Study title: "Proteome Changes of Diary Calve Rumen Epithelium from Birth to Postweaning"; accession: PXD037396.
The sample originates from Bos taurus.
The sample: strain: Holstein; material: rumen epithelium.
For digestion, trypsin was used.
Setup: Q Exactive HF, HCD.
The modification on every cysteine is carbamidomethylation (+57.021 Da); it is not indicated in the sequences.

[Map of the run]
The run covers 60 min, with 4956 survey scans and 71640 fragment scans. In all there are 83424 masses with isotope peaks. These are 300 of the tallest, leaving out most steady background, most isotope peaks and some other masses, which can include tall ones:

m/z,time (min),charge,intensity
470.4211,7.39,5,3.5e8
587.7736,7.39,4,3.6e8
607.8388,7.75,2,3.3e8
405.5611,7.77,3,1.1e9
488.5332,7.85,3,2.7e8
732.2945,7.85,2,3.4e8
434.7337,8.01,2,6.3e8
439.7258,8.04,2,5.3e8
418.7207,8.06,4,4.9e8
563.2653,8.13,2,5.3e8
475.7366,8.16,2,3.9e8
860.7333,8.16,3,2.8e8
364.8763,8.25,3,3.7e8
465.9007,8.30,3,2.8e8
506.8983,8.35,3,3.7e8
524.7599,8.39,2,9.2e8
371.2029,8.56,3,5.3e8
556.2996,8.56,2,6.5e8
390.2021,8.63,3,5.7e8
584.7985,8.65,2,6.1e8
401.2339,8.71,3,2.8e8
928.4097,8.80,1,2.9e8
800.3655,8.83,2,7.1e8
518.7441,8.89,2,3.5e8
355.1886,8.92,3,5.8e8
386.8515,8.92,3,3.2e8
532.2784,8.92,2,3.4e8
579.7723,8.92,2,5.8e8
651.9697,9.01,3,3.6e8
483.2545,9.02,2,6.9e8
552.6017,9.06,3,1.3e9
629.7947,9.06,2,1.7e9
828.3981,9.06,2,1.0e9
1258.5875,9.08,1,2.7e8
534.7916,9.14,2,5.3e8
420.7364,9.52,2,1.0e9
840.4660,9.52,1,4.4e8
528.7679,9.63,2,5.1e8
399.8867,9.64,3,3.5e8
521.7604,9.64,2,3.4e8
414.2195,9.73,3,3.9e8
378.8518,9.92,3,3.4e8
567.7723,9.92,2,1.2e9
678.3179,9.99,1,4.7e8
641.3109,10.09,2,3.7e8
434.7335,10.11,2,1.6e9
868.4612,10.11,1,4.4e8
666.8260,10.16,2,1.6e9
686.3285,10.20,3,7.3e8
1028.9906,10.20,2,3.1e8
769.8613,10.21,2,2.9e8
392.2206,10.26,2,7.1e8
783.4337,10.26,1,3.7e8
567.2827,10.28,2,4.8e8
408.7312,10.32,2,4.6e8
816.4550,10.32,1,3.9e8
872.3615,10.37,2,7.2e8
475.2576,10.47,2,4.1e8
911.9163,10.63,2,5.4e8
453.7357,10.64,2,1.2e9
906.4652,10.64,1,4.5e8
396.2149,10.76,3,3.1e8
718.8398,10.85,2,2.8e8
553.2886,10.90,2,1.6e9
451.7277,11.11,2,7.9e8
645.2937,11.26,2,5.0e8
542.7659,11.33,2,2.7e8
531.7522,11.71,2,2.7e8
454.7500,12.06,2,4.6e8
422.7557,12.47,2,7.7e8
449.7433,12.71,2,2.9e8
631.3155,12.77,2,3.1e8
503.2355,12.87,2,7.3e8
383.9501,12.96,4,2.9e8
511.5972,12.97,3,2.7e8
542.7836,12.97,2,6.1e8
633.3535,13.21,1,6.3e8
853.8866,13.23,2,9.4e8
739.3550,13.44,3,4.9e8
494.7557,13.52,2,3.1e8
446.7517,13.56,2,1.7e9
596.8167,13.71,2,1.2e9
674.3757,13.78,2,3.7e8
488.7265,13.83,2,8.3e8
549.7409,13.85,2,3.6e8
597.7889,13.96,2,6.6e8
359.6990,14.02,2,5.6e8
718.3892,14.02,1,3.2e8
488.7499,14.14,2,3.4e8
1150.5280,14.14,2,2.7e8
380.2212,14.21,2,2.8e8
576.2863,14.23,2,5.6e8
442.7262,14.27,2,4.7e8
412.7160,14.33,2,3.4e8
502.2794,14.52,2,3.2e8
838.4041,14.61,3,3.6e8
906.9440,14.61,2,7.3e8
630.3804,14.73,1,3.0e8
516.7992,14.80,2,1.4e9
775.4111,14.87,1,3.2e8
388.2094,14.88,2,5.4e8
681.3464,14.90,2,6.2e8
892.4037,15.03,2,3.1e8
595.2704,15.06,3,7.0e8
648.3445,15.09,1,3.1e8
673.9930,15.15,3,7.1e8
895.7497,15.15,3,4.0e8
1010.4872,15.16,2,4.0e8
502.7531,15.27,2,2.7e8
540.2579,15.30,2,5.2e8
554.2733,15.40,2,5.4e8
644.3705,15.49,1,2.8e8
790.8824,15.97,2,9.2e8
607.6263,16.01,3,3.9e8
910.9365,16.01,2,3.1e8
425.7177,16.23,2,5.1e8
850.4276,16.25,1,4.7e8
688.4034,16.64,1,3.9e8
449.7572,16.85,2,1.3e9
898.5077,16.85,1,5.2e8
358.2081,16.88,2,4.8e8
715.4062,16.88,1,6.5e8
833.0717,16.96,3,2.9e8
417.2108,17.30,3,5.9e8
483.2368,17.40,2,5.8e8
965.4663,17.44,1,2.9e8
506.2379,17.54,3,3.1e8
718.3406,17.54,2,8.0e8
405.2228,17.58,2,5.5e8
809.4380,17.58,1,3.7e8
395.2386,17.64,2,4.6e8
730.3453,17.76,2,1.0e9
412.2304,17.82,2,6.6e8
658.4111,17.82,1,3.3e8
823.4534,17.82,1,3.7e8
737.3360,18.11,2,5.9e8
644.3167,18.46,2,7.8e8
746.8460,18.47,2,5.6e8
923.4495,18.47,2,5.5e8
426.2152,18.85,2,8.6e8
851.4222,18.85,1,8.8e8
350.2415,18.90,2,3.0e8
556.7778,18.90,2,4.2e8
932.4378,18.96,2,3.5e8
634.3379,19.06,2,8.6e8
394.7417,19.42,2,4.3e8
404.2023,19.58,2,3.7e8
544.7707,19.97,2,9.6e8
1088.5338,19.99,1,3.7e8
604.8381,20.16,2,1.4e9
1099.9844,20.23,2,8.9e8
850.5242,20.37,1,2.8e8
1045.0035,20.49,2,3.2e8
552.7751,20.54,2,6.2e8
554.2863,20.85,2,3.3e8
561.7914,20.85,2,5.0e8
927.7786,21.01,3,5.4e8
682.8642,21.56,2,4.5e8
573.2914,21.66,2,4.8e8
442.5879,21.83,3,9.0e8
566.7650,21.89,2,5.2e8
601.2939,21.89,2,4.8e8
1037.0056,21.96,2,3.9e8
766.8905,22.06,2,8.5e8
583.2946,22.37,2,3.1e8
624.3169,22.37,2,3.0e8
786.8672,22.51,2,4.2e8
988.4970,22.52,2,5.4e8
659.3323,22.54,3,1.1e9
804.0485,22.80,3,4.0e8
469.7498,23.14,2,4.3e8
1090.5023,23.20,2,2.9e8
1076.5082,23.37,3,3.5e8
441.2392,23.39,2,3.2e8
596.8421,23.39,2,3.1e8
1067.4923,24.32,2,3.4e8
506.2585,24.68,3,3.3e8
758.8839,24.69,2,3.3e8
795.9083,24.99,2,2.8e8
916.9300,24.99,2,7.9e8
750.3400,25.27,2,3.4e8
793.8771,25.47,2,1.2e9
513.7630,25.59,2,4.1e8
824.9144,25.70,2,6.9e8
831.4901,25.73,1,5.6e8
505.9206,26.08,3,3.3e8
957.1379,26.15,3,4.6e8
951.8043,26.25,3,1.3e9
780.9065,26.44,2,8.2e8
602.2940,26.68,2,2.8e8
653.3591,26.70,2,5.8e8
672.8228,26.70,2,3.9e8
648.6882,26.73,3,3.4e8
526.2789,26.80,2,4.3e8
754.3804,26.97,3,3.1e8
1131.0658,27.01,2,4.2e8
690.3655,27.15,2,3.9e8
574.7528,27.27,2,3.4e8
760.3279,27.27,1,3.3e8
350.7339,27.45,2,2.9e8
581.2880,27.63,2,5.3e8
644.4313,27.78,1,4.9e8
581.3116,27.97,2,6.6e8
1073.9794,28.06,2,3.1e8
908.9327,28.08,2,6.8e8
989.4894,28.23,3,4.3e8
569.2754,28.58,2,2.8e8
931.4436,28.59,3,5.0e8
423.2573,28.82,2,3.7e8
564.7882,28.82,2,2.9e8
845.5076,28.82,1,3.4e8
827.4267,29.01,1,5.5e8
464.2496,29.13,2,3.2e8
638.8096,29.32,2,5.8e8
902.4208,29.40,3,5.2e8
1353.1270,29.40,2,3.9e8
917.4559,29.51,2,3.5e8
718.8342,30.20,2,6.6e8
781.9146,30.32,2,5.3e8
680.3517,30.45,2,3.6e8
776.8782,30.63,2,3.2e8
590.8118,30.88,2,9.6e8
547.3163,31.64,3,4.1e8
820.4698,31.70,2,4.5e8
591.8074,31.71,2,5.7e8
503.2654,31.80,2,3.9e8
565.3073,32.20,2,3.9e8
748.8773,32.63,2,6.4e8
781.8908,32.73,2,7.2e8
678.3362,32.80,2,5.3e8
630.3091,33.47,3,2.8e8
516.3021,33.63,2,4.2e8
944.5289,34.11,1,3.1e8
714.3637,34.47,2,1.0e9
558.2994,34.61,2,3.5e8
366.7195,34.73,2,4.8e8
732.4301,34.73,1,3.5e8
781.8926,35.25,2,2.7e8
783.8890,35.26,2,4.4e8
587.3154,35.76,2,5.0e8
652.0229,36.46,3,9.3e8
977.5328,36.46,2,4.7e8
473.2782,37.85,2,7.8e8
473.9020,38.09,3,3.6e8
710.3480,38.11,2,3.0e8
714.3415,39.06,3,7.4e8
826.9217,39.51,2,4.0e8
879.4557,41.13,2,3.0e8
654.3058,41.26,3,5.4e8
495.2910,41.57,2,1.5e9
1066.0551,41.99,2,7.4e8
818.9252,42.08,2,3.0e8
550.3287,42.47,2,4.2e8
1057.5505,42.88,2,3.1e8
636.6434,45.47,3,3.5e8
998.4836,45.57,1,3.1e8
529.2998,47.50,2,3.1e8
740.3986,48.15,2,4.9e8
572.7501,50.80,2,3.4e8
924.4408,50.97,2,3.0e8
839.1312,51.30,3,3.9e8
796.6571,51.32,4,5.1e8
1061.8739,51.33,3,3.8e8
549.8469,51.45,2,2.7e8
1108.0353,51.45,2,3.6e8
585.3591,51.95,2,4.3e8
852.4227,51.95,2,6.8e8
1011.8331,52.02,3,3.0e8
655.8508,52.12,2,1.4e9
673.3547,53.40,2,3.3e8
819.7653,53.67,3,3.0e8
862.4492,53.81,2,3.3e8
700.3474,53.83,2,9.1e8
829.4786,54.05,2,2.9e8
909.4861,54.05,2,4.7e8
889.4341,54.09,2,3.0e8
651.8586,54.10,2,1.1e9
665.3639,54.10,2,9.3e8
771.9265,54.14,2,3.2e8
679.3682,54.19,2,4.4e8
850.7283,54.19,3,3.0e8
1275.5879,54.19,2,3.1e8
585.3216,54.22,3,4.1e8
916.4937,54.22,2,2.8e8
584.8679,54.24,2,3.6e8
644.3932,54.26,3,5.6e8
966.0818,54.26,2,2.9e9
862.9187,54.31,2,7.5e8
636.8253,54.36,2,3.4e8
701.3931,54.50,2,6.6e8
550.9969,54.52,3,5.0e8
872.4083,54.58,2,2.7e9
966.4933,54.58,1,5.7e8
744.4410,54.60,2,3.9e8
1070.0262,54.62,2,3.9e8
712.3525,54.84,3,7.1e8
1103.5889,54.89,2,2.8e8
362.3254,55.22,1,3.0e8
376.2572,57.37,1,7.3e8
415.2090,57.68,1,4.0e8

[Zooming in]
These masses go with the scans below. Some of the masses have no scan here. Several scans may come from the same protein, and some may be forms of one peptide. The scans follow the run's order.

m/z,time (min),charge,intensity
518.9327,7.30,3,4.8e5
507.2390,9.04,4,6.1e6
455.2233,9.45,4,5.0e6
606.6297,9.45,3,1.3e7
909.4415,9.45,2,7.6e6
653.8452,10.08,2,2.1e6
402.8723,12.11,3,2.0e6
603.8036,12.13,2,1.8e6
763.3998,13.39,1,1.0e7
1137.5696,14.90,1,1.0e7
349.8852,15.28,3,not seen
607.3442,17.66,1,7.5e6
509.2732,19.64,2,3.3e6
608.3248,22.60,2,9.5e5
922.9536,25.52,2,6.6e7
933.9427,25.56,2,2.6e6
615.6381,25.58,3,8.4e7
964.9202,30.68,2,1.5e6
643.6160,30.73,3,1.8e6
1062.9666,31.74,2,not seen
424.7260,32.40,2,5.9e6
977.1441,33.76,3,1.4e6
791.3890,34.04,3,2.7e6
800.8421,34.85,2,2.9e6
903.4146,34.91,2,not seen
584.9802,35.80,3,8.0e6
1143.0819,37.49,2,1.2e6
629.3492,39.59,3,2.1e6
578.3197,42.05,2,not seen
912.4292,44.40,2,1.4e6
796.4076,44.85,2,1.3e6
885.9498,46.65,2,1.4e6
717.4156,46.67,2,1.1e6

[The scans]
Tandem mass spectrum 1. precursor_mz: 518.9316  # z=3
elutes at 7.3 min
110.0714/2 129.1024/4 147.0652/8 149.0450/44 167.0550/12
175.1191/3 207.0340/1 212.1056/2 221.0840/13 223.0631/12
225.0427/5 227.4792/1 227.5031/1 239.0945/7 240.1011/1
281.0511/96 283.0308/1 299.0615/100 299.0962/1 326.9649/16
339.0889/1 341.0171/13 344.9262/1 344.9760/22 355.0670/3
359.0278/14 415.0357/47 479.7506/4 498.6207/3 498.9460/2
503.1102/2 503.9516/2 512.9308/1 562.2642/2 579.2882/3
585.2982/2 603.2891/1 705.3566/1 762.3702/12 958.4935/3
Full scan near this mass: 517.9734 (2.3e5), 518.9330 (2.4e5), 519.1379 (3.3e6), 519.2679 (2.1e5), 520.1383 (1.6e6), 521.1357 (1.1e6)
Top candidate: EQKPNPVGSGKEER - very likely, 90%
Source protein: La ribonucleoprotein 4B (LARP4B, A0A3Q1LR80)
Marked peaks:
110.0714/2(?) 129.1024/4(?) 147.0652/8(?) 149.0450/44(?) 167.0550/12(?)
175.1191/3(y1) 207.0340/1(?) 212.1056/2(?) 221.0840/13(?) 223.0631/12(?)
225.0427/5(?) 227.4792/1(?) 227.5031/1(?) 239.0945/7(?) 240.1011/1(?)
281.0511/96(?) 283.0308/1(?) 299.0615/100(?) 299.0962/1(?) 326.9649/16(?)
339.0889/1(?) 341.0171/13(?) 344.9262/1(?) 344.9760/22(?) 355.0670/3(?)
359.0278/14(?) 415.0357/47(?) 479.7506/4(y9^2+) 498.6207/3(?) 498.9460/2(?)
503.1102/2(?) 503.9516/2(?) 512.9308/1(p-H2O^3+) 562.2642/2(?) 579.2882/3(b5-H2O)
585.2982/2(y11^2+) 603.2891/1(?) 705.3566/1(y6) 762.3702/12(y7) 958.4935/3(y9)

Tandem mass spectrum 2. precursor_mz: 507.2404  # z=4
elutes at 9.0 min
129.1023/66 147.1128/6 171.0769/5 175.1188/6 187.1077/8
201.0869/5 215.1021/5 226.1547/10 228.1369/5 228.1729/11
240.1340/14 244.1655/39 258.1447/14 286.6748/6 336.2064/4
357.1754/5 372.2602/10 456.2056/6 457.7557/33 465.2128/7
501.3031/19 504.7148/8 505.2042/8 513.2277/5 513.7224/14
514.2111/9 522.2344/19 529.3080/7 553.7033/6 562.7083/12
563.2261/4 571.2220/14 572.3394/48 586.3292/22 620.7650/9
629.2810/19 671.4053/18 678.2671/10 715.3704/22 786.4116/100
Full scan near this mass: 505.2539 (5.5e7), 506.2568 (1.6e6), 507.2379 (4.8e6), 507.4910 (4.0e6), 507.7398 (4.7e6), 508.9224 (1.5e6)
Top candidate: KES[+79.9663]KDEETNVDVAEKPK - likely, 80%; alternatively KESKDEET[+79.9663]NVDVAEKPK - long shot, 10%
The fragments leave the site open.
Source protein: Monocarboxylate transporter 1 (SLC16A1, Q3MHW6)
Marked peaks for the first candidate:
129.1023/66(y1-H2O) 147.1128/6(y1) 171.0769/5(?) 175.1188/6(?) 187.1077/8(VD-CO internal)
201.0869/5(AE internal) 215.1021/5(VD internal) 226.1547/10(y2-H2O) 228.1369/5(b4-H3PO4^2+) 228.1729/11(?)
240.1340/14(b2-H2O) 244.1655/39(y2) 258.1447/14(b2) 286.6748/6(y5^2+) 336.2064/4(y6^2+)
357.1754/5(?) 372.2602/10(y3) 456.2056/6(?) 457.7557/33(?) 465.2128/7(b8-H3PO4^2+)
501.3031/19(y4) 504.7148/8(?) 505.2042/8(b8-H2O^2+) 513.2277/5(?) 513.7224/14(?)
514.2111/9(b8^2+) 522.2344/19(b9-H3PO4^2+) 529.3080/7(?) 553.7033/6(?) 562.7083/12(b9-NH3^2+)
563.2261/4(?) 571.2220/14(b9^2+) 572.3394/48(y5) 586.3292/22(?) 620.7650/9(b10^2+)
629.2810/19(b11-H3PO4^2+) 671.4053/18(y6) 678.2671/10(b11^2+) 715.3704/22(?) 786.4116/100(?)

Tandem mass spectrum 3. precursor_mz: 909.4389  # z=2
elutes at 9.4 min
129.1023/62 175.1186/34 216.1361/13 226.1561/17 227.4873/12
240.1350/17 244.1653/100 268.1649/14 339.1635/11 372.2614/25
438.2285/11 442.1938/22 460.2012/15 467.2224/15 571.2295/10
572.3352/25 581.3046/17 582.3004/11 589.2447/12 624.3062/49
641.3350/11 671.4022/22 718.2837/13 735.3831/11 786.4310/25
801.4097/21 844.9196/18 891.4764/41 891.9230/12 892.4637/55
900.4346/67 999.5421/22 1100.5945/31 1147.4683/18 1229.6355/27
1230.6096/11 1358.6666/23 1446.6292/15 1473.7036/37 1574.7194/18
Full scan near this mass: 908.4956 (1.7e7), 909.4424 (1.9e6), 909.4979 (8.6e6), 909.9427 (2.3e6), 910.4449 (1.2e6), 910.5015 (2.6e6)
Top candidate: ESKDEETNVDVAEKPK - near certain, 99%
Source protein: Monocarboxylate transporter 1 (SLC16A1, Q3MHW6)
Marked peaks:
129.1023/62(y1-H2O) 175.1186/34(?) 216.1361/13(?) 226.1561/17(y2-H2O) 227.4873/12(?)
240.1350/17(?) 244.1653/100(y2) 268.1649/14(?) 339.1635/11(?) 372.2614/25(y3)
438.2285/11(?) 442.1938/22(b4-H2O) 460.2012/15(b4) 467.2224/15(?) 571.2295/10(b5-H2O)
572.3352/25(y5) 581.3046/17(?) 582.3004/11(?) 589.2447/12(b5) 624.3062/49(?)
641.3350/11(?) 671.4022/22(y6) 718.2837/13(b6) 735.3831/11(?) 786.4310/25(y7)
801.4097/21(y14^2+) 844.9196/18(y15^2+) 891.4764/41(?) 891.9230/12(?) 892.4637/55(?)
900.4346/67(p-H2O^2+) 999.5421/22(y9) 1100.5945/31(y10) 1147.4683/18(b10) 1229.6355/27(y11)
1230.6096/11(?) 1358.6666/23(y12) 1446.6292/15(b13) 1473.7036/37(y13) 1574.7194/18(b14)

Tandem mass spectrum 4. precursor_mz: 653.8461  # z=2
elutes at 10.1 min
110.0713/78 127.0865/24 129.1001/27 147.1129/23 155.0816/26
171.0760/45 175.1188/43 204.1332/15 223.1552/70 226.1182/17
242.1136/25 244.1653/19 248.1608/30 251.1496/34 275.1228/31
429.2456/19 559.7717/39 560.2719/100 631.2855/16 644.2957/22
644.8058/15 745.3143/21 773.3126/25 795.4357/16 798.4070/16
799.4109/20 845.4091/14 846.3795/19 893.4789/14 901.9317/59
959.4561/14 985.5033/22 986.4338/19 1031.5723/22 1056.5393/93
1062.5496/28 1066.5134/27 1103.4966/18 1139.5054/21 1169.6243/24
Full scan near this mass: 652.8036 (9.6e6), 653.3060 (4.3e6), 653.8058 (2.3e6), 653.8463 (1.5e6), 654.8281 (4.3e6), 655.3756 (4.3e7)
Top candidate: HIASVQGSAPSPR - very likely, 90%
Source protein: E3 SUMO-protein ligase RanBP2 (RANBP2, A0A3Q1LLS4)
Marked peaks:
110.0713/78(imm. H) 127.0865/24(?) 129.1001/27(?) 147.1129/23(?) 155.0816/26(?)
171.0760/45(?) 175.1188/43(y1) 204.1332/15(?) 223.1552/70(a2) 226.1182/17(?)
242.1136/25(?) 244.1653/19(?) 248.1608/30(?) 251.1496/34(b2) 275.1228/31(?)
429.2456/19(?) 559.7717/39(?) 560.2719/100(?) 631.2855/16(?) 644.2957/22(?)
644.8058/15(?) 745.3143/21(?) 773.3126/25(?) 795.4357/16(?) 798.4070/16(?)
799.4109/20(y8) 845.4091/14(?) 846.3795/19(?) 893.4789/14(?) 901.9317/59(?)
959.4561/14(?) 985.5033/22(y10) 986.4338/19(?) 1031.5723/22(?) 1056.5393/93(y11)
1062.5496/28(?) 1066.5134/27(?) 1103.4966/18(?) 1139.5054/21(?) 1169.6243/24(y12)

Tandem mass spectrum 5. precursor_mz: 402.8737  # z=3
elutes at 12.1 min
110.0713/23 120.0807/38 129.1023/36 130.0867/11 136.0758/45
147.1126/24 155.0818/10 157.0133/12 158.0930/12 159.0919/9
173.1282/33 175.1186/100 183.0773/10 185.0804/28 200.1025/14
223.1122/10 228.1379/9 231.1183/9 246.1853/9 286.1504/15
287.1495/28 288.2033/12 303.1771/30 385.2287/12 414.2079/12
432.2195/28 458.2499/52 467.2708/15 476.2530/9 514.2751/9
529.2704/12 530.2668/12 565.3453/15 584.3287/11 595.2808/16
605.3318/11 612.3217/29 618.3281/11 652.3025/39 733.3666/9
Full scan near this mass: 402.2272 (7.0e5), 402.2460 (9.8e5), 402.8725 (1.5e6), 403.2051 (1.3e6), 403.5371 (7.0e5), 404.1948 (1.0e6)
Top candidate: FRPGPGYEQR - near certain, 99%
Source protein: Prostaglandin F2 receptor negative regulator (PTGFRN, F1MT41)
Marked peaks:
110.0713/23(?) 120.0807/38(imm. F) 129.1023/36(?) 130.0867/11(?) 136.0758/45(imm. Y)
147.1126/24(?) 155.0818/10(PG internal) 157.0133/12(?) 158.0930/12(y1-NH3) 159.0919/9(?)
173.1282/33(?) 175.1186/100(y1) 183.0773/10(?) 185.0804/28(?) 200.1025/14(?)
223.1122/10(?) 228.1379/9(?) 231.1183/9(?) 246.1853/9(?) 286.1504/15(y2-NH3)
287.1495/28(b2-NH3) 288.2033/12(?) 303.1771/30(y2) 385.2287/12(?) 414.2079/12(y3-H2O)
432.2195/28(y3) 458.2499/52(b4) 467.2708/15(?) 476.2530/9(?) 514.2751/9(?)
529.2704/12(?) 530.2668/12(y9^2+) 565.3453/15(?) 584.3287/11(a6) 595.2808/16(y4)
605.3318/11(?) 612.3217/29(b6) 618.3281/11(?) 652.3025/39(y5) 733.3666/9(?)

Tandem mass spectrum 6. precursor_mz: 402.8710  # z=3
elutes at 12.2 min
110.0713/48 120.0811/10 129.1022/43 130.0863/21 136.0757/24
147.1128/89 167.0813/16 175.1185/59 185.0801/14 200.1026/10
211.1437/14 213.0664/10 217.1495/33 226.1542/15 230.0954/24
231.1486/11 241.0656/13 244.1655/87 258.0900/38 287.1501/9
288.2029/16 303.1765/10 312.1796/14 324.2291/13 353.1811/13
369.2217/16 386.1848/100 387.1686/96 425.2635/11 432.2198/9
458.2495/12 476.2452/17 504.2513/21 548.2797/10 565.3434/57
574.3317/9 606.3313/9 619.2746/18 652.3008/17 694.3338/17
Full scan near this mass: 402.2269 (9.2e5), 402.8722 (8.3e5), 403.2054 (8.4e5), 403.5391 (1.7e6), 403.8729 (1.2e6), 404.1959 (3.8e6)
The same precursor as scan 5 and at about the same time. Shared peaks include scan 5's b4, y1, y2, y3 and y5.
Top candidate: FRPGPGYEQR - very likely, 90%
Source protein: Prostaglandin F2 receptor negative regulator (PTGFRN, F1MT41)
Marked peaks:
110.0713/48(?) 120.0811/10(imm. F) 129.1022/43(?) 130.0863/21(?) 136.0757/24(imm. Y)
147.1128/89(?) 167.0813/16(?) 175.1185/59(y1) 185.0801/14(?) 200.1026/10(?)
211.1437/14(?) 213.0664/10(?) 217.1495/33(?) 226.1542/15(?) 230.0954/24(?)
231.1486/11(?) 241.0656/13(?) 244.1655/87(?) 258.0900/38(?) 287.1501/9(b2-NH3)
288.2029/16(?) 303.1765/10(y2) 312.1796/14(?) 324.2291/13(?) 353.1811/13(?)
369.2217/16(?) 386.1848/100(?) 387.1686/96(?) 425.2635/11(?) 432.2198/9(y3)
458.2495/12(b4) 476.2452/17(?) 504.2513/21(?) 548.2797/10(?) 565.3434/57(?)
574.3317/9(?) 606.3313/9(?) 619.2746/18(?) 652.3008/17(y5) 694.3338/17(?)

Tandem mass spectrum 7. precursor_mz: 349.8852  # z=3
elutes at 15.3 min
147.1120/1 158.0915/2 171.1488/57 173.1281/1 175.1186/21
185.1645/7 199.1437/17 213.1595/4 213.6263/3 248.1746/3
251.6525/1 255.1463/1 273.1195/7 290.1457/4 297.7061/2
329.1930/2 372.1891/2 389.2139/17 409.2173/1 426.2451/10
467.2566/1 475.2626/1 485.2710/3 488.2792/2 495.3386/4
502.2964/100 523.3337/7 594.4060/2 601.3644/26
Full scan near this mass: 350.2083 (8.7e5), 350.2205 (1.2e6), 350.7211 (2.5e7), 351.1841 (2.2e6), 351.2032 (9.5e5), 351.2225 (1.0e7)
Top candidate: LGRPVVPGPR - very likely, 90%
Source protein: Kallikrein related peptidase 10 (KLK10, F6PXZ2)
Marked peaks:
147.1120/1(?) 158.0915/2(y1-NH3) 171.1488/57(?) 173.1281/1(?) 175.1186/21(y1)
185.1645/7(?) 199.1437/17(?) 213.1595/4(?) 213.6263/3(y4^2+) 248.1746/3(?)
251.6525/1(?) 255.1463/1(y2-NH3) 273.1195/7(?) 290.1457/4(?) 297.7061/2(?)
329.1930/2(y3) 372.1891/2(?) 389.2139/17(?) 409.2173/1(y4-NH3) 426.2451/10(y4)
467.2566/1(?) 475.2626/1(?) 485.2710/3(?) 488.2792/2(?) 495.3386/4(a5)
502.2964/100(?) 523.3337/7(b5) 594.4060/2(?) 601.3644/26(?)

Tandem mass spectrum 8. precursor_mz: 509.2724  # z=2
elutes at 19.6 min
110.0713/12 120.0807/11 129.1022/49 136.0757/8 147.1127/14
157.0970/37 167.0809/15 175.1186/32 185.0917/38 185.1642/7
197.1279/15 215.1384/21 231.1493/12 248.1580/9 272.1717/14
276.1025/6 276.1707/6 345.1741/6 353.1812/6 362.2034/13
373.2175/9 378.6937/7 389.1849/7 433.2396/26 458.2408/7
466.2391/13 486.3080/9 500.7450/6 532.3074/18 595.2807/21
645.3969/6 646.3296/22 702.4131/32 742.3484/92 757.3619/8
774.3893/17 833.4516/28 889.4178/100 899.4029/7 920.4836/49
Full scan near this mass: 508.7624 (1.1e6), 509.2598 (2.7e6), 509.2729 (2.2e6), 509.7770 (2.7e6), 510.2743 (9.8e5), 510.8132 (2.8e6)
Top candidate: PSMGLVANTK - near certain, 99%
Source protein: Monocarboxylate transporter 1 (SLC16A1, Q3MHW6)
Marked peaks:
110.0713/12(?) 120.0807/11(?) 129.1022/49(y1-H2O) 136.0757/8(?) 147.1127/14(y1)
157.0970/37(a2) 167.0809/15(b2-H2O) 175.1186/32(?) 185.0917/38(b2) 185.1642/7(?)
197.1279/15(?) 215.1384/21(?) 231.1493/12(?) 248.1580/9(y2) 272.1717/14(?)
276.1025/6(SMG internal) 276.1707/6(?) 345.1741/6(y3-NH3) 353.1812/6(?) 362.2034/13(y3)
373.2175/9(?) 378.6937/7(?) 389.1849/7(SMGL internal) 433.2396/26(y4) 458.2408/7(?)
466.2391/13(?) 486.3080/9(?) 500.7450/6(?) 532.3074/18(y5) 595.2807/21(?)
645.3969/6(y6) 646.3296/22(?) 702.4131/32(y7) 742.3484/92(?) 757.3619/8(?)
774.3893/17(?) 833.4516/28(y8) 889.4178/100(?) 899.4029/7(?) 920.4836/49(y9)

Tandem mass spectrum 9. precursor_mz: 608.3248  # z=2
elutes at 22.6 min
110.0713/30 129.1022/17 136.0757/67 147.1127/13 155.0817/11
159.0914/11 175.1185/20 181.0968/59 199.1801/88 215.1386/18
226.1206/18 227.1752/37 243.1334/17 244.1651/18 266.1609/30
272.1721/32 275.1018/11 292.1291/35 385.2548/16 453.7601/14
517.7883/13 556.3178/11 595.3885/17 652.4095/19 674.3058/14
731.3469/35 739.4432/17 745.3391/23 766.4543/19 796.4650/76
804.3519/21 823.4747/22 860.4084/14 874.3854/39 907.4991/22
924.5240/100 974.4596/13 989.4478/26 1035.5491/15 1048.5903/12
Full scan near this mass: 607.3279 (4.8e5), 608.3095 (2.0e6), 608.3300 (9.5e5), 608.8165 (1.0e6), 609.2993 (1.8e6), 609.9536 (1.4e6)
Top candidate: YQQGSGPILPR - near certain, 99%
Source protein: Kallikrein related peptidase 10 (KLK10, F6PXZ2)
Marked peaks:
110.0713/30(?) 129.1022/17(?) 136.0757/67(imm. Y) 147.1127/13(?) 155.0817/11(GP internal)
159.0914/11(?) 175.1185/20(y1) 181.0968/59(?) 199.1801/88(IL-CO internal) 215.1386/18(?)
226.1206/18(?) 227.1752/37(IL internal) 243.1334/17(?) 244.1651/18(?) 266.1609/30(?)
272.1721/32(y2) 275.1018/11(b2-NH3) 292.1291/35(b2) 385.2548/16(y3) 453.7601/14(y9-H2O^2+)
517.7883/13(y10-H2O^2+) 556.3178/11(?) 595.3885/17(y5) 652.4095/19(y6) 674.3058/14(?)
731.3469/35(?) 739.4432/17(y7) 745.3391/23(?) 766.4543/19(?) 796.4650/76(y8)
804.3519/21(?) 823.4747/22(?) 860.4084/14(?) 874.3854/39(?) 907.4991/22(y9-NH3)
924.5240/100(y9) 974.4596/13(?) 989.4478/26(?) 1035.5491/15(y10-NH3) 1048.5903/12(?)

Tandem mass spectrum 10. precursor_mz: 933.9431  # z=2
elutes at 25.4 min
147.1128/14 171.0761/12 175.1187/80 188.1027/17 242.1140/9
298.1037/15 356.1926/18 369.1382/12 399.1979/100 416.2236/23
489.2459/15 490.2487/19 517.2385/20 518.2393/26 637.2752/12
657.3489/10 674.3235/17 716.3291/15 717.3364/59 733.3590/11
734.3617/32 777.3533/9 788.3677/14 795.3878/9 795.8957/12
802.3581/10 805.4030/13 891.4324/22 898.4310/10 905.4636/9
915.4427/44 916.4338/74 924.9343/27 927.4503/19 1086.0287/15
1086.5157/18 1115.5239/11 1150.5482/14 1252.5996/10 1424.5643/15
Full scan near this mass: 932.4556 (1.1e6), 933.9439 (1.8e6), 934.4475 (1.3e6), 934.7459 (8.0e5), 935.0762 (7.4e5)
Top candidate: no confident match

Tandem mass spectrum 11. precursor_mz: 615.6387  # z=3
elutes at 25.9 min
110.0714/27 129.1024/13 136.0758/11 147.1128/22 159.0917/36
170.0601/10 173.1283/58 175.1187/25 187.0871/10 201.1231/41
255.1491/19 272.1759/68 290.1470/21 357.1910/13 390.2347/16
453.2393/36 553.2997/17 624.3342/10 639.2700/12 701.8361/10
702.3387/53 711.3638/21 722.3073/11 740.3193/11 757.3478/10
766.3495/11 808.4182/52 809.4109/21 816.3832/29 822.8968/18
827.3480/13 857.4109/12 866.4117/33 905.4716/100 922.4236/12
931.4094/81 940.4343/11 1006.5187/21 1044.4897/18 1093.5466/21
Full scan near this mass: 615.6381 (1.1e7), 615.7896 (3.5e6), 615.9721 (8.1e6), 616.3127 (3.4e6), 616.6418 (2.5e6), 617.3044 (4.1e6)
Top candidate: LSLEGDHSTPPSAYGSVK - near certain, 99%
Source protein: Annexin A2 (ANXA2, P04272)
Marked peaks:
110.0714/27(imm. H) 129.1024/13(y1-H2O) 136.0758/11(imm. Y) 147.1128/22(y1) 159.0917/36(?)
170.0601/10(?) 173.1283/58(a2) 175.1187/25(?) 187.0871/10(?) 201.1231/41(b2)
255.1491/19(?) 272.1759/68(?) 290.1470/21(?) 357.1910/13(?) 390.2347/16(y4)
453.2393/36(y9^2+) 553.2997/17(y5) 624.3342/10(y6) 639.2700/12(?) 701.8361/10(y14^2+)
702.3387/53(?) 711.3638/21(y7) 722.3073/11(?) 740.3193/11(?) 757.3478/10(y15-H2O^2+)
766.3495/11(y15^2+) 808.4182/52(y8) 809.4109/21(?) 816.3832/29(?) 822.8968/18(y16^2+)
827.3480/13(?) 857.4109/12(y17-H2O^2+) 866.4117/33(y17^2+) 905.4716/100(y9) 922.4236/12(b9-H2O)
931.4094/81(?) 940.4343/11(b9) 1006.5187/21(y10) 1044.4897/18(?) 1093.5466/21(y11)
Probably co-isolated: WIDNPTVDDR, 2+, precursor 615.79. Ions: y1 at 175.1187, y2 at 290.1470, y6 at 702.3387, y7 at 816.3832, y8 at 931.4094, y9 at 1044.4897

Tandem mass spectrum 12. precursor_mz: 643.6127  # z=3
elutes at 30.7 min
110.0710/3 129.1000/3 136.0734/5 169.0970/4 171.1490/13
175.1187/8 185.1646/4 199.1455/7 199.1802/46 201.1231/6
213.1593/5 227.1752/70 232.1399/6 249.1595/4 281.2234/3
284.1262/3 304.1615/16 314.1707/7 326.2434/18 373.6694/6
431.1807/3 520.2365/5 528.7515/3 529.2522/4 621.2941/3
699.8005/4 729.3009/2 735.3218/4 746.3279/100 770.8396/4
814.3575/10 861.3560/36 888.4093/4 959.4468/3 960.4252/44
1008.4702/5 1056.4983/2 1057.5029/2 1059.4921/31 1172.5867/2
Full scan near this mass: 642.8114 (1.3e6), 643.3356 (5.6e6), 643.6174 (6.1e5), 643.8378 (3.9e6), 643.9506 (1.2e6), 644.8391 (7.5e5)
Top candidate: DSVSAAWNTYDTDRDGR - very likely, 90%
Source protein: Reticulocalbin-3 (RCN3, Q2KJ39)
Marked peaks:
110.0710/3(?) 129.1000/3(?) 136.0734/5(imm. Y) 169.0970/4(?) 171.1490/13(?)
175.1187/8(y1) 185.1646/4(?) 199.1455/7(?) 199.1802/46(?) 201.1231/6(?)
213.1593/5(?) 227.1752/70(?) 232.1399/6(y2) 249.1595/4(?) 281.2234/3(?)
284.1262/3(b3-H2O) 304.1615/16(?) 314.1707/7(?) 326.2434/18(?) 373.6694/6(?)
431.1807/3(?) 520.2365/5(?) 528.7515/3(?) 529.2522/4(?) 621.2941/3(?)
699.8005/4(y11^2+) 729.3009/2(?) 735.3218/4(y12^2+) 746.3279/100(?) 770.8396/4(y13^2+)
814.3575/10(y14^2+) 861.3560/36(?) 888.4093/4(?) 959.4468/3(?) 960.4252/44(?)
1008.4702/5(?) 1056.4983/2(?) 1057.5029/2(?) 1059.4921/31(?) 1172.5867/2(?)

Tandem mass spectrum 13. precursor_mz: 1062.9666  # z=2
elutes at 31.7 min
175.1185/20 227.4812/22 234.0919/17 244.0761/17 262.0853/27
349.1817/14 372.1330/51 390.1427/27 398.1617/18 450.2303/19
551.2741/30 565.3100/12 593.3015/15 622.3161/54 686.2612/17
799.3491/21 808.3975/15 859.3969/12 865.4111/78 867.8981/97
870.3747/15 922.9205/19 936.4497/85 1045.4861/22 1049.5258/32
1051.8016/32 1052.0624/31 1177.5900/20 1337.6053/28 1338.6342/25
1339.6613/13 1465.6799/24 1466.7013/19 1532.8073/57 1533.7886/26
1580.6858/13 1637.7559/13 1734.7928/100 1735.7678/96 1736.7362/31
Top candidate: CTQPGDQCQIAGWATTSSR picked at isotope +1 - near certain, 99%
Source protein: Kallikrein related peptidase 10 (KLK10, F6PXZ2)
Marked peaks:
175.1185/20(y1) 227.4812/22(?) 234.0919/17(a2) 244.0761/17(b2-H2O) 262.0853/27(b2)
349.1817/14(y3) 372.1330/51(b3-H2O) 390.1427/27(b3) 398.1617/18(?) 450.2303/19(y4)
551.2741/30(y5) 565.3100/12(?) 593.3015/15(?) 622.3161/54(y6) 686.2612/17(?)
799.3491/21(?) 808.3975/15(y7) 859.3969/12(y16-NH3^2+) 865.4111/78(y8) 867.8981/97(y16^2+)
870.3747/15(?) 922.9205/19(y17-H2O^2+) 936.4497/85(y9) 1045.4861/22(?) 1049.5258/32(y10)
1051.8016/32(?) 1052.0624/31(?) 1177.5900/20(y11) 1337.6053/28(y12) 1338.6342/25(?)
1339.6613/13(?) 1465.6799/24(y13) 1466.7013/19(?) 1532.8073/57(?) 1533.7886/26(?)
1580.6858/13(y14) 1637.7559/13(y15) 1734.7928/100(y16) 1735.7678/96(?) 1736.7362/31(?)

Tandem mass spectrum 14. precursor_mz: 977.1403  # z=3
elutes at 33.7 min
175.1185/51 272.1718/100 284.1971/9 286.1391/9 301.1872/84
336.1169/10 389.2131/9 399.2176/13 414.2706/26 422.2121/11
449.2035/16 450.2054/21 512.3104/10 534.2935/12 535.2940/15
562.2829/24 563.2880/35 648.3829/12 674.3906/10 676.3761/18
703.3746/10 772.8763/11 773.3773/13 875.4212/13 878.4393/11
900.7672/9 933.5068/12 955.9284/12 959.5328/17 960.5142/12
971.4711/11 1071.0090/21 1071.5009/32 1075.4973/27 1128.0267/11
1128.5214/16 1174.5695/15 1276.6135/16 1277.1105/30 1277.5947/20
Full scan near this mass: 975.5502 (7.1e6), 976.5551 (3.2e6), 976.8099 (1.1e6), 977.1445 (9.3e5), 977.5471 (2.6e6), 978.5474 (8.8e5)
Top candidate: KTFPTVNPSTGDVICHVAEGDKADVDR picked at isotope +1 - likely, 70%; alternatively KTFPTVN[+0.9840]PSTGDVICHVAEGDKADVDR - long shot, 15%
The 1 Da shift has two readings: isotope or deamidation.
Source protein: Aldehyde dehydrogenase, mitochondrial (ALDH2, P20000)
Marked peaks for the first candidate:
175.1185/51(y1) 272.1718/100(?) 284.1971/9(?) 286.1391/9(PST internal) 301.1872/84(?)
336.1169/10(?) 389.2131/9(y3) 399.2176/13(?) 414.2706/26(?) 422.2121/11(?)
449.2035/16(?) 450.2054/21(?) 512.3104/10(?) 534.2935/12(?) 535.2940/15(?)
562.2829/24(?) 563.2880/35(?) 648.3829/12(?) 674.3906/10(b6) 676.3761/18(?)
703.3746/10(y6) 772.8763/11(?) 773.3773/13(?) 875.4212/13(y8) 878.4393/11(?)
900.7672/9(?) 933.5068/12(?) 955.9284/12(?) 959.5328/17(?) 960.5142/12(?)
971.4711/11(?) 1071.0090/21(y20^2+) 1071.5009/32(?) 1075.4973/27(y10) 1128.0267/11(y21^2+)
1128.5214/16(y21^2+ isotope) 1174.5695/15(y11) 1276.6135/16(y24^2+) 1277.1105/30(y24^2+ isotope) 1277.5947/20(?)

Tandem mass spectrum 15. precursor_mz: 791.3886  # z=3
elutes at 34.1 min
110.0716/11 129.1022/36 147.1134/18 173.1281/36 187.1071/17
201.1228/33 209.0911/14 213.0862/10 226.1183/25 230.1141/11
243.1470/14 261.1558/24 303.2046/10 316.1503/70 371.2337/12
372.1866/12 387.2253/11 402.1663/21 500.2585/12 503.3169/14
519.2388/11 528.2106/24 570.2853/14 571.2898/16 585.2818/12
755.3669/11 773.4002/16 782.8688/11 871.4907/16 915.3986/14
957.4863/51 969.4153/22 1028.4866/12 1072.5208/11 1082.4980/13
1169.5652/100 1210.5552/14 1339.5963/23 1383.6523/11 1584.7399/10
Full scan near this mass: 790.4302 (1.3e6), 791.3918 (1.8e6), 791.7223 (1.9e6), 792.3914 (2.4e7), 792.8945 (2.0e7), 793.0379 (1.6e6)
Top candidate: KTFPTVNPSTGDVICHVAEGDK - very likely, 90%
Source protein: Aldehyde dehydrogenase, mitochondrial (ALDH2, P20000)
Marked peaks:
110.0716/11(imm. H) 129.1022/36(y1-H2O) 147.1134/18(y1) 173.1281/36(?) 187.1071/17(?)
201.1228/33(?) 209.0911/14(?) 213.0862/10(?) 226.1183/25(?) 230.1141/11(?)
243.1470/14(?) 261.1558/24(?) 303.2046/10(?) 316.1503/70(?) 371.2337/12(?)
372.1866/12(?) 387.2253/11(?) 402.1663/21(?) 500.2585/12(?) 503.3169/14(?)
519.2388/11(y5) 528.2106/24(?) 570.2853/14(?) 571.2898/16(?) 585.2818/12(?)
755.3669/11(y7) 773.4002/16(?) 782.8688/11(?) 871.4907/16(?) 915.3986/14(y8)
957.4863/51(?) 969.4153/22(?) 1028.4866/12(y9) 1072.5208/11(?) 1082.4980/13(?)
1169.5652/100(?) 1210.5552/14(?) 1339.5963/23(?) 1383.6523/11(?) 1584.7399/10(y15)

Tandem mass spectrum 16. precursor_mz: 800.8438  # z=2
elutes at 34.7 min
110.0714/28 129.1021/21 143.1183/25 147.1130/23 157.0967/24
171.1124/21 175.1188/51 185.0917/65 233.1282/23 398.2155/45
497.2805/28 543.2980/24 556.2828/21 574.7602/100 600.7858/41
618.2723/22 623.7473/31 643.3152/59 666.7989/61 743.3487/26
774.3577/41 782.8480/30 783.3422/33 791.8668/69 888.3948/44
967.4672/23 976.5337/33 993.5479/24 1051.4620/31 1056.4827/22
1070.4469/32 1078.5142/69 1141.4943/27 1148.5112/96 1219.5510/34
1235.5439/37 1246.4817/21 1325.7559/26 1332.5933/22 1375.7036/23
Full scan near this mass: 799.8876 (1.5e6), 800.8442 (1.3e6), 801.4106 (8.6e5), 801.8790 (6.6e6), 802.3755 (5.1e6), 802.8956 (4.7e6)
Top candidate: DSVSAAWNTYDTDR - very likely, 90%
Source protein: Reticulocalbin-3 (RCN3, Q2KJ39)
Marked peaks:
110.0714/28(?) 129.1021/21(?) 143.1183/25(?) 147.1130/23(?) 157.0967/24(?)
171.1124/21(?) 175.1188/51(y1) 185.0917/65(?) 233.1282/23(?) 398.2155/45(?)
497.2805/28(?) 543.2980/24(?) 556.2828/21(?) 574.7602/100(?) 600.7858/41(?)
618.2723/22(?) 623.7473/31(?) 643.3152/59(?) 666.7989/61(?) 743.3487/26(y13^2+)
774.3577/41(?) 782.8480/30(?) 783.3422/33(?) 791.8668/69(?) 888.3948/44(?)
967.4672/23(?) 976.5337/33(?) 993.5479/24(?) 1051.4620/31(?) 1056.4827/22(?)
1070.4469/32(y8) 1078.5142/69(?) 1141.4943/27(y9) 1148.5112/96(?) 1219.5510/34(?)
1235.5439/37(?) 1246.4817/21(?) 1325.7559/26(?) 1332.5933/22(?) 1375.7036/23(?)

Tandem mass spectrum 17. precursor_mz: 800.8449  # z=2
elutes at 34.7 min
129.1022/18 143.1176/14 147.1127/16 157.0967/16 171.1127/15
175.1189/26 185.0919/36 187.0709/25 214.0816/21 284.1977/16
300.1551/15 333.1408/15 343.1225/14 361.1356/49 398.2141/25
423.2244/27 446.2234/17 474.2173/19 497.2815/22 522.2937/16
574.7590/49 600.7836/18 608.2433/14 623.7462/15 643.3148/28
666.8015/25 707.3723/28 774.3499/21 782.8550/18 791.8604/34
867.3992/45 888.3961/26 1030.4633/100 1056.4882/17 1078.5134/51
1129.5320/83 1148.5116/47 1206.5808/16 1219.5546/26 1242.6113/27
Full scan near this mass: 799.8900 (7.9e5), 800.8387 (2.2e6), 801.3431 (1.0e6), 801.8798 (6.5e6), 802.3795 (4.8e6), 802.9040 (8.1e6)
Top candidate: DSVSAAWNTYDTDR - toss-up, 60%; alternatively SDASQCPEGYVCVK picked at isotope +1 - long shot, 5%
Different peptides fit this precursor.
Source protein: Reticulocalbin-3 (RCN3, Q2KJ39), if the peptide is right
Marked peaks for the first candidate:
129.1022/18(?) 143.1176/14(?) 147.1127/16(?) 157.0967/16(?) 171.1127/15(?)
175.1189/26(y1) 185.0919/36(?) 187.0709/25(?) 214.0816/21(?) 284.1977/16(?)
300.1551/15(?) 333.1408/15(?) 343.1225/14(?) 361.1356/49(?) 398.2141/25(?)
423.2244/27(?) 446.2234/17(?) 474.2173/19(?) 497.2815/22(?) 522.2937/16(?)
574.7590/49(?) 600.7836/18(?) 608.2433/14(?) 623.7462/15(?) 643.3148/28(?)
666.8015/25(?) 707.3723/28(?) 774.3499/21(?) 782.8550/18(?) 791.8604/34(?)
867.3992/45(?) 888.3961/26(?) 1030.4633/100(?) 1056.4882/17(?) 1078.5134/51(?)
1129.5320/83(?) 1148.5116/47(?) 1206.5808/16(?) 1219.5546/26(?) 1242.6113/27(?)
Probably co-isolated: VALVYGQMNEPPGAR, 2+, precursor 801.41. Ions: b2 at 171.1127, b3 at 284.1977, y5 at 497.2815, y10 at 1056.4882, y11 at 1219.5546

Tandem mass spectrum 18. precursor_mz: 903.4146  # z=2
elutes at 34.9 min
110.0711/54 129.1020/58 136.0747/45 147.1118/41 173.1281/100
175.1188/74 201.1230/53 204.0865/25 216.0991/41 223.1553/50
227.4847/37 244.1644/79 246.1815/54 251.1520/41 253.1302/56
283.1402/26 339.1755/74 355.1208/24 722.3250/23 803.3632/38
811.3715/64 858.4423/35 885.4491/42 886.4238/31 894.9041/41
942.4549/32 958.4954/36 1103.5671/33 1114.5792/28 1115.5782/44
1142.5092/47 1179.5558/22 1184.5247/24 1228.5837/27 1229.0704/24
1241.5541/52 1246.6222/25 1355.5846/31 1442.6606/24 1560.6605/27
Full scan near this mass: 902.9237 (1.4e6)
Top candidate: SIYGDKFEDENFDVK - very likely, 90%
Source protein: E3 SUMO-protein ligase RanBP2 (RANBP2, A0A3Q1LLS4)
Marked peaks:
110.0711/54(?) 129.1020/58(y1-H2O) 136.0747/45(imm. Y) 147.1118/41(y1) 173.1281/100(a2)
175.1188/74(?) 201.1230/53(b2) 204.0865/25(?) 216.0991/41(?) 223.1553/50(?)
227.4847/37(?) 244.1644/79(?) 246.1815/54(y2) 251.1520/41(?) 253.1302/56(?)
283.1402/26(?) 339.1755/74(?) 355.1208/24(?) 722.3250/23(?) 803.3632/38(y13^2+)
811.3715/64(?) 858.4423/35(?) 885.4491/42(?) 886.4238/31(?) 894.9041/41(p-NH3^2+)
942.4549/32(?) 958.4954/36(?) 1103.5671/33(?) 1114.5792/28(?) 1115.5782/44(?)
1142.5092/47(y9) 1179.5558/22(?) 1184.5247/24(b10) 1228.5837/27(?) 1229.0704/24(?)
1241.5541/52(?) 1246.6222/25(?) 1355.5846/31(?) 1442.6606/24(y12) 1560.6605/27(b13)

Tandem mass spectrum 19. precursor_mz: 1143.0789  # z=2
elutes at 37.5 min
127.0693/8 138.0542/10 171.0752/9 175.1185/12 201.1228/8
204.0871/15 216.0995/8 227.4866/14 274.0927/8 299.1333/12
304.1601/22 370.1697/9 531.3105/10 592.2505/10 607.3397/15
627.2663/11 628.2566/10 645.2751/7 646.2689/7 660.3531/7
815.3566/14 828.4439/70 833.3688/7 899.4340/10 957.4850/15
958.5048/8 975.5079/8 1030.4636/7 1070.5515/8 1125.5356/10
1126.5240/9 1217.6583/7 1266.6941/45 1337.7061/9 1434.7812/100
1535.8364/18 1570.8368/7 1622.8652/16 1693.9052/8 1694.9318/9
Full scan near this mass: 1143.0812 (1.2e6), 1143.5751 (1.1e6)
Top candidate: SSTSQTASTPAPVIEPAEAIEAK - near certain, 99%
Source protein: Nucleoprotein TPR (TPR, A0AAA9T4R9)
Marked peaks:
127.0693/8(?) 138.0542/10(?) 171.0752/9(?) 175.1185/12(?) 201.1228/8(y2-NH3)
204.0871/15(?) 216.0995/8(?) 227.4866/14(?) 274.0927/8(?) 299.1333/12(?)
304.1601/22(?) 370.1697/9(?) 531.3105/10(y5) 592.2505/10(b6) 607.3397/15(PAPVIE internal)
627.2663/11(?) 628.2566/10(?) 645.2751/7(b7-H2O) 646.2689/7(b7-NH3) 660.3531/7(y6)
815.3566/14(?) 828.4439/70(y8) 833.3688/7(b9-H2O) 899.4340/10(?) 957.4850/15(y9)
958.5048/8(?) 975.5079/8(?) 1030.4636/7(?) 1070.5515/8(y10) 1125.5356/10(?)
1126.5240/9(?) 1217.6583/7(?) 1266.6941/45(y12) 1337.7061/9(y13) 1434.7812/100(y14)
1535.8364/18(y15) 1570.8368/7(?) 1622.8652/16(y16) 1693.9052/8(y17) 1694.9318/9(?)

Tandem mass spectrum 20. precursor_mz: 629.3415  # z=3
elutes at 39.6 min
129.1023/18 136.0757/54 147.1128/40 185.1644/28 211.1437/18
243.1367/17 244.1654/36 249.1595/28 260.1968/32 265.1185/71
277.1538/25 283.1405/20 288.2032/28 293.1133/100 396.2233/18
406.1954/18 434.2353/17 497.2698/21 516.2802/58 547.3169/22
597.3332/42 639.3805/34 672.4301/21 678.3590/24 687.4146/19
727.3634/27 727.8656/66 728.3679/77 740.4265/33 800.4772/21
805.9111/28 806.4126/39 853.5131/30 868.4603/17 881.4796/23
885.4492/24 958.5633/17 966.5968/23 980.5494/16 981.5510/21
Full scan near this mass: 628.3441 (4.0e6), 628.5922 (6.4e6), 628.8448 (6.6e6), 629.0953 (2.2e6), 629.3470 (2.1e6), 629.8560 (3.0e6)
Top candidate: QISRPSAAGINLMIGTTR - likely, 80%
Marked peaks:
129.1023/18(?) 136.0757/54(?) 147.1128/40(?) 185.1644/28(?) 211.1437/18(?)
243.1367/17(?) 244.1654/36(?) 249.1595/28(?) 260.1968/32(?) 265.1185/71(?)
277.1538/25(?) 283.1405/20(?) 288.2032/28(?) 293.1133/100(?) 396.2233/18(y7^2+)
406.1954/18(?) 434.2353/17(y4) 497.2698/21(?) 516.2802/58(?) 547.3169/22(y5)
597.3332/42(?) 639.3805/34(?) 672.4301/21(?) 678.3590/24(y6) 687.4146/19(?)
727.3634/27(?) 727.8656/66(?) 728.3679/77(?) 740.4265/33(?) 800.4772/21(?)
805.9111/28(?) 806.4126/39(?) 853.5131/30(?) 868.4603/17(b9) 881.4796/23(?)
885.4492/24(?) 958.5633/17(?) 966.5968/23(?) 980.5494/16(?) 981.5510/21(b10)

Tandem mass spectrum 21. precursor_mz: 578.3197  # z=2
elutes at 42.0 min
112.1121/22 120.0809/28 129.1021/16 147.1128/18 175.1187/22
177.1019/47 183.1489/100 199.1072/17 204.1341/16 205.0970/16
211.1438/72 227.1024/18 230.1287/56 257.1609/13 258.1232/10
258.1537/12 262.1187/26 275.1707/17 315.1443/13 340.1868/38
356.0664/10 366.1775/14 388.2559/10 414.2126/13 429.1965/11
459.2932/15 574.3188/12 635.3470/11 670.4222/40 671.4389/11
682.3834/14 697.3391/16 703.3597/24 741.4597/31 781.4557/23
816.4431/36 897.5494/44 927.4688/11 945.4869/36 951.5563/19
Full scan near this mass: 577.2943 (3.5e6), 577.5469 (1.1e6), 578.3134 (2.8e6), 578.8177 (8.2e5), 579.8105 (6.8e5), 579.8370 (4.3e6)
Top candidate: LPEIIQSEAR - toss-up, 50%; alternatively LEPIIQSEAR - long shot, 10%
These differ by one swap of neighbours.
Marked peaks for the first candidate:
112.1121/22(?) 120.0809/28(?) 129.1021/16(?) 147.1128/18(?) 175.1187/22(y1)
177.1019/47(?) 183.1489/100(a2) 199.1072/17(?) 204.1341/16(?) 205.0970/16(?)
211.1438/72(b2) 227.1024/18(?) 230.1287/56(?) 257.1609/13(?) 258.1232/10(?)
258.1537/12(?) 262.1187/26(?) 275.1707/17(?) 315.1443/13(?) 340.1868/38(b3)
356.0664/10(?) 366.1775/14(?) 388.2559/10(?) 414.2126/13(?) 429.1965/11(?)
459.2932/15(?) 574.3188/12(?) 635.3470/11(?) 670.4222/40(?) 671.4389/11(?)
682.3834/14(?) 697.3391/16(?) 703.3597/24(y6) 741.4597/31(?) 781.4557/23(b7)
816.4431/36(y7) 897.5494/44(?) 927.4688/11(?) 945.4869/36(y8) 951.5563/19(?)

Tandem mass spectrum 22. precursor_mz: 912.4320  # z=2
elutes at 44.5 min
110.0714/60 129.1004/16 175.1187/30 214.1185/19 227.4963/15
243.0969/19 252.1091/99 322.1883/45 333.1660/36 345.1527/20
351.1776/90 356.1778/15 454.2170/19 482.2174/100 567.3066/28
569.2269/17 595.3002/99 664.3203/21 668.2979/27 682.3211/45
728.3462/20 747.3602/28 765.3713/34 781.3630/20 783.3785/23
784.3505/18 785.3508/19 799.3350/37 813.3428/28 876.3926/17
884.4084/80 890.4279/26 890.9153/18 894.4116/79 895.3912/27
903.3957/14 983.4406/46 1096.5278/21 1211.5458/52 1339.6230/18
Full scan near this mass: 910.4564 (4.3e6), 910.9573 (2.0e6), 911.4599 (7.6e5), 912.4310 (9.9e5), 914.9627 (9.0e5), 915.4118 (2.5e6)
Top candidate: [+26.0157]-TDLEKDIVSDTSGDFR - very likely, 85%
Source protein: Annexin A2 (ANXA2, P04272)
Marked peaks:
110.0714/60(?) 129.1004/16(?) 175.1187/30(y1) 214.1185/19(?) 227.4963/15(?)
243.0969/19(b2) 252.1091/99(?) 322.1883/45(y2) 333.1660/36(?) 345.1527/20(?)
351.1776/90(?) 356.1778/15(b3) 454.2170/19(?) 482.2174/100(?) 567.3066/28(?)
569.2269/17(?) 595.3002/99(b5-H2O) 664.3203/21(?) 668.2979/27(?) 682.3211/45(y6)
728.3462/20(b6) 747.3602/28(?) 765.3713/34(?) 781.3630/20(?) 783.3785/23(?)
784.3505/18(?) 785.3508/19(?) 799.3350/37(?) 813.3428/28(?) 876.3926/17(?)
884.4084/80(?) 890.4279/26(?) 890.9153/18(?) 894.4116/79(?) 895.3912/27(?)
903.3957/14(?) 983.4406/46(y9) 1096.5278/21(y10) 1211.5458/52(y11) 1339.6230/18(y12)

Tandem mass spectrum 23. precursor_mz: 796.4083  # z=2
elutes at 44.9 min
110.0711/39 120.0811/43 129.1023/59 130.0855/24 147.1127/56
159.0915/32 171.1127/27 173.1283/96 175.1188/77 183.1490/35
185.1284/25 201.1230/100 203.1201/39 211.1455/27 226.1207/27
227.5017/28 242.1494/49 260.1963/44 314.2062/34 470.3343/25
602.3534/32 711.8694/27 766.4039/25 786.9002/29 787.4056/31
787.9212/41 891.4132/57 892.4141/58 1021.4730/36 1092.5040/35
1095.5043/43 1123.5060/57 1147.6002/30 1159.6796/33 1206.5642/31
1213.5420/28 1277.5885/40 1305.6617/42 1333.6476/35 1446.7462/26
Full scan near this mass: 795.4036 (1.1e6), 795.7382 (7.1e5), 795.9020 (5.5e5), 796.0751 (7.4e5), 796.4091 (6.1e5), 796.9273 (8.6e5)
Top candidate: unidentified

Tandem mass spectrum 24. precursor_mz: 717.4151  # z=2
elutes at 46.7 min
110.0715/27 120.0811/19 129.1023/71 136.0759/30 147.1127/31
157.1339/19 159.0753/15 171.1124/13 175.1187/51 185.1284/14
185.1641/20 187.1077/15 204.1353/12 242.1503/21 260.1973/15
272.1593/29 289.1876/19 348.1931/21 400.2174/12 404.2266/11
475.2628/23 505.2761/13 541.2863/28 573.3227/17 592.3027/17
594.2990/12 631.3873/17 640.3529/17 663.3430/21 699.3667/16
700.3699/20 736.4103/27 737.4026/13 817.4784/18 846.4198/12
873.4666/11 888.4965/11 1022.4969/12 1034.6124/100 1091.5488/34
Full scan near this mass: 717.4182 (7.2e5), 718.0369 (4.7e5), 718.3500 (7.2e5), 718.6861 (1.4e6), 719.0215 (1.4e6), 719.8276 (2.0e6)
Top candidate: TGLQPALLVHWAK - near certain, 99%
Source protein: E3 SUMO-protein ligase RanBP2 (RANBP2, A0A3Q1LLS4)
Marked peaks:
110.0715/27(imm. H) 120.0811/19(?) 129.1023/71(y1-H2O) 136.0759/30(?) 147.1127/31(y1)
157.1339/19(?) 159.0753/15(b2) 171.1124/13(?) 175.1187/51(?) 185.1284/14(?)
185.1641/20(?) 187.1077/15(?) 204.1353/12(?) 242.1503/21(?) 260.1973/15(?)
272.1593/29(b3) 289.1876/19(?) 348.1931/21(?) 400.2174/12(b4) 404.2266/11(y3)
475.2628/23(?) 505.2761/13(?) 541.2863/28(y4) 573.3227/17(y10-NH3^2+) 592.3027/17(?)
594.2990/12(?) 631.3873/17(PALLVH internal) 640.3529/17(y5) 663.3430/21(?) 699.3667/16(?)
700.3699/20(?) 736.4103/27(y6-NH3) 737.4026/13(?) 817.4784/18(?) 846.4198/12(?)
873.4666/11(?) 888.4965/11(?) 1022.4969/12(?) 1034.6124/100(y9) 1091.5488/34(?)

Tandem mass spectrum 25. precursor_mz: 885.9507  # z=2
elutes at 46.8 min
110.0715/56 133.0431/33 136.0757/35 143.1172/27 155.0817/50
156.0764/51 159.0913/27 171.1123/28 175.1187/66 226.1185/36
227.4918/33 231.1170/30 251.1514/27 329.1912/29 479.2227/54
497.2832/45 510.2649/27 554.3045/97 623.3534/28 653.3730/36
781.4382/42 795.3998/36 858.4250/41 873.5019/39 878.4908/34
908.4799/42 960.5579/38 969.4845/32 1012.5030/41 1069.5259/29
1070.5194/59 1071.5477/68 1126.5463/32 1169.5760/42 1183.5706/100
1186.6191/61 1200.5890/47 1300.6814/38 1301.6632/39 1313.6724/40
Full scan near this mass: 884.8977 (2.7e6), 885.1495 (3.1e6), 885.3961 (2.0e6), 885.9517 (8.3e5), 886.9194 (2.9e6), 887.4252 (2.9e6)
Top candidate: LSQELEYITEDFKR - very likely, 90%
Source protein: Nucleoprotein TPR (TPR, A0AAA9T4R9)
Marked peaks:
110.0715/56(?) 133.0431/33(?) 136.0757/35(imm. Y) 143.1172/27(?) 155.0817/50(?)
156.0764/51(?) 159.0913/27(?) 171.1123/28(?) 175.1187/66(y1) 226.1185/36(?)
227.4918/33(?) 231.1170/30(?) 251.1514/27(?) 329.1912/29(?) 479.2227/54(?)
497.2832/45(?) 510.2649/27(?) 554.3045/97(?) 623.3534/28(?) 653.3730/36(?)
781.4382/42(?) 795.3998/36(y6) 858.4250/41(?) 873.5019/39(?) 878.4908/34(?)
908.4799/42(y7) 960.5579/38(?) 969.4845/32(?) 1012.5030/41(?) 1069.5259/29(?)
1070.5194/59(?) 1071.5477/68(y8) 1126.5463/32(?) 1169.5760/42(?) 1183.5706/100(y9-NH3)
1186.6191/61(?) 1200.5890/47(y9) 1300.6814/38(?) 1301.6632/39(?) 1313.6724/40(y10)

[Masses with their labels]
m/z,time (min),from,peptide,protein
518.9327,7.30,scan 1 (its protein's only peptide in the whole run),EQKPNPVGSGKEER,LARP4B (rests on one peptide)
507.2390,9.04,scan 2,KES[+79.9663]KDEETNVDVAEKPK (site uncertain),SLC16A1
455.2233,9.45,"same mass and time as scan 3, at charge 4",ESKDEETNVDVAEKPK,SLC16A1
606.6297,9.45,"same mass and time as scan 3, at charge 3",ESKDEETNVDVAEKPK,SLC16A1
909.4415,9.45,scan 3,ESKDEETNVDVAEKPK,SLC16A1
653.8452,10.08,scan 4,HIASVQGSAPSPR,RANBP2
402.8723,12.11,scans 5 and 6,FRPGPGYEQR,PTGFRN
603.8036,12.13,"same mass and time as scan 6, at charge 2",FRPGPGYEQR,PTGFRN
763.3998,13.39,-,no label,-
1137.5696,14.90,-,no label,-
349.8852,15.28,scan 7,LGRPVVPGPR,KLK10
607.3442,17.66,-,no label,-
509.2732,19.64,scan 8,PSMGLVANTK,SLC16A1
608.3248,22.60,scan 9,YQQGSGPILPR,KLK10
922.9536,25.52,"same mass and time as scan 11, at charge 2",LSLEGDHSTPPSAYGSVK,ANXA2
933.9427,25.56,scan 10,no label,-
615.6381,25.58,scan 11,LSLEGDHSTPPSAYGSVK,ANXA2
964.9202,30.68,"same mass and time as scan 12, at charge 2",DSVSAAWNTYDTDRDGR,RCN3
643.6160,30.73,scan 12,DSVSAAWNTYDTDRDGR,RCN3
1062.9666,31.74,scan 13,CTQPGDQCQIAGWATTSSR picked at isotope +1,KLK10
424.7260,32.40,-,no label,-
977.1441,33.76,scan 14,KTFPTVNPSTGDVICHVAEGDKADVDR picked at isotope +1 (uncertain),ALDH2
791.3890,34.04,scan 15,KTFPTVNPSTGDVICHVAEGDK,ALDH2
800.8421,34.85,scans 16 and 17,DSVSAAWNTYDTDR,RCN3
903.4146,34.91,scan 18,SIYGDKFEDENFDVK,RANBP2
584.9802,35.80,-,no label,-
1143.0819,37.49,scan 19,SSTSQTASTPAPVIEPAEAIEAK,TPR
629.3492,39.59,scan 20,QISRPSAAGINLMIGTTR (uncertain),-
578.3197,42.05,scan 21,LPEIIQSEAR (uncertain),-
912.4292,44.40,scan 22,[+26.0157]-TDLEKDIVSDTSGDFR,ANXA2
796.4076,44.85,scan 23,no label,-
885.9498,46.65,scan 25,LSQELEYITEDFKR,TPR
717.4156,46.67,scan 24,TGLQPALLVHWAK,RANBP2

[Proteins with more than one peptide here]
- Scans 2, 3 and 8: 3 peptides of Monocarboxylate transporter 1 (SLC16A1, Q3MHW6). These scans cover residues 314-323 and 460-476 of its 501 residues.
- Scans 4, 18 and 24: 3 peptides of E3 SUMO-protein ligase RanBP2 (RANBP2, A0A3Q1LLS4). These scans cover residues 93-105, 650-662 and 3030-3044 of its 3117 residues.
- Scans 7, 9 and 13: 3 peptides of Kallikrein related peptidase 10 (KLK10, F6PXZ2). These scans cover residues 132-142, 154-163 and 173-191 of its 287 residues.
- Scans 11 and 22: 2 peptides of Annexin A2 (ANXA2, P04272). These scans cover residues 11-28 and 153-168 of its 339 residues.
- Scans 12 and 16: 2 peptides of Reticulocalbin-3 (RCN3, Q2KJ39). These scans cover residues 116-132 of its 328 residues. Scan 17 may belong here too.
- Scans 14 and 15: 2 peptides of Aldehyde dehydrogenase, mitochondrial (ALDH2, P20000). These scans cover residues 55-81 of its 520 residues.
- Scans 19 and 25: 2 peptides of Nucleoprotein TPR (TPR, A0AAA9T4R9). These scans cover residues 210-223 and 721-743 of its 2436 residues.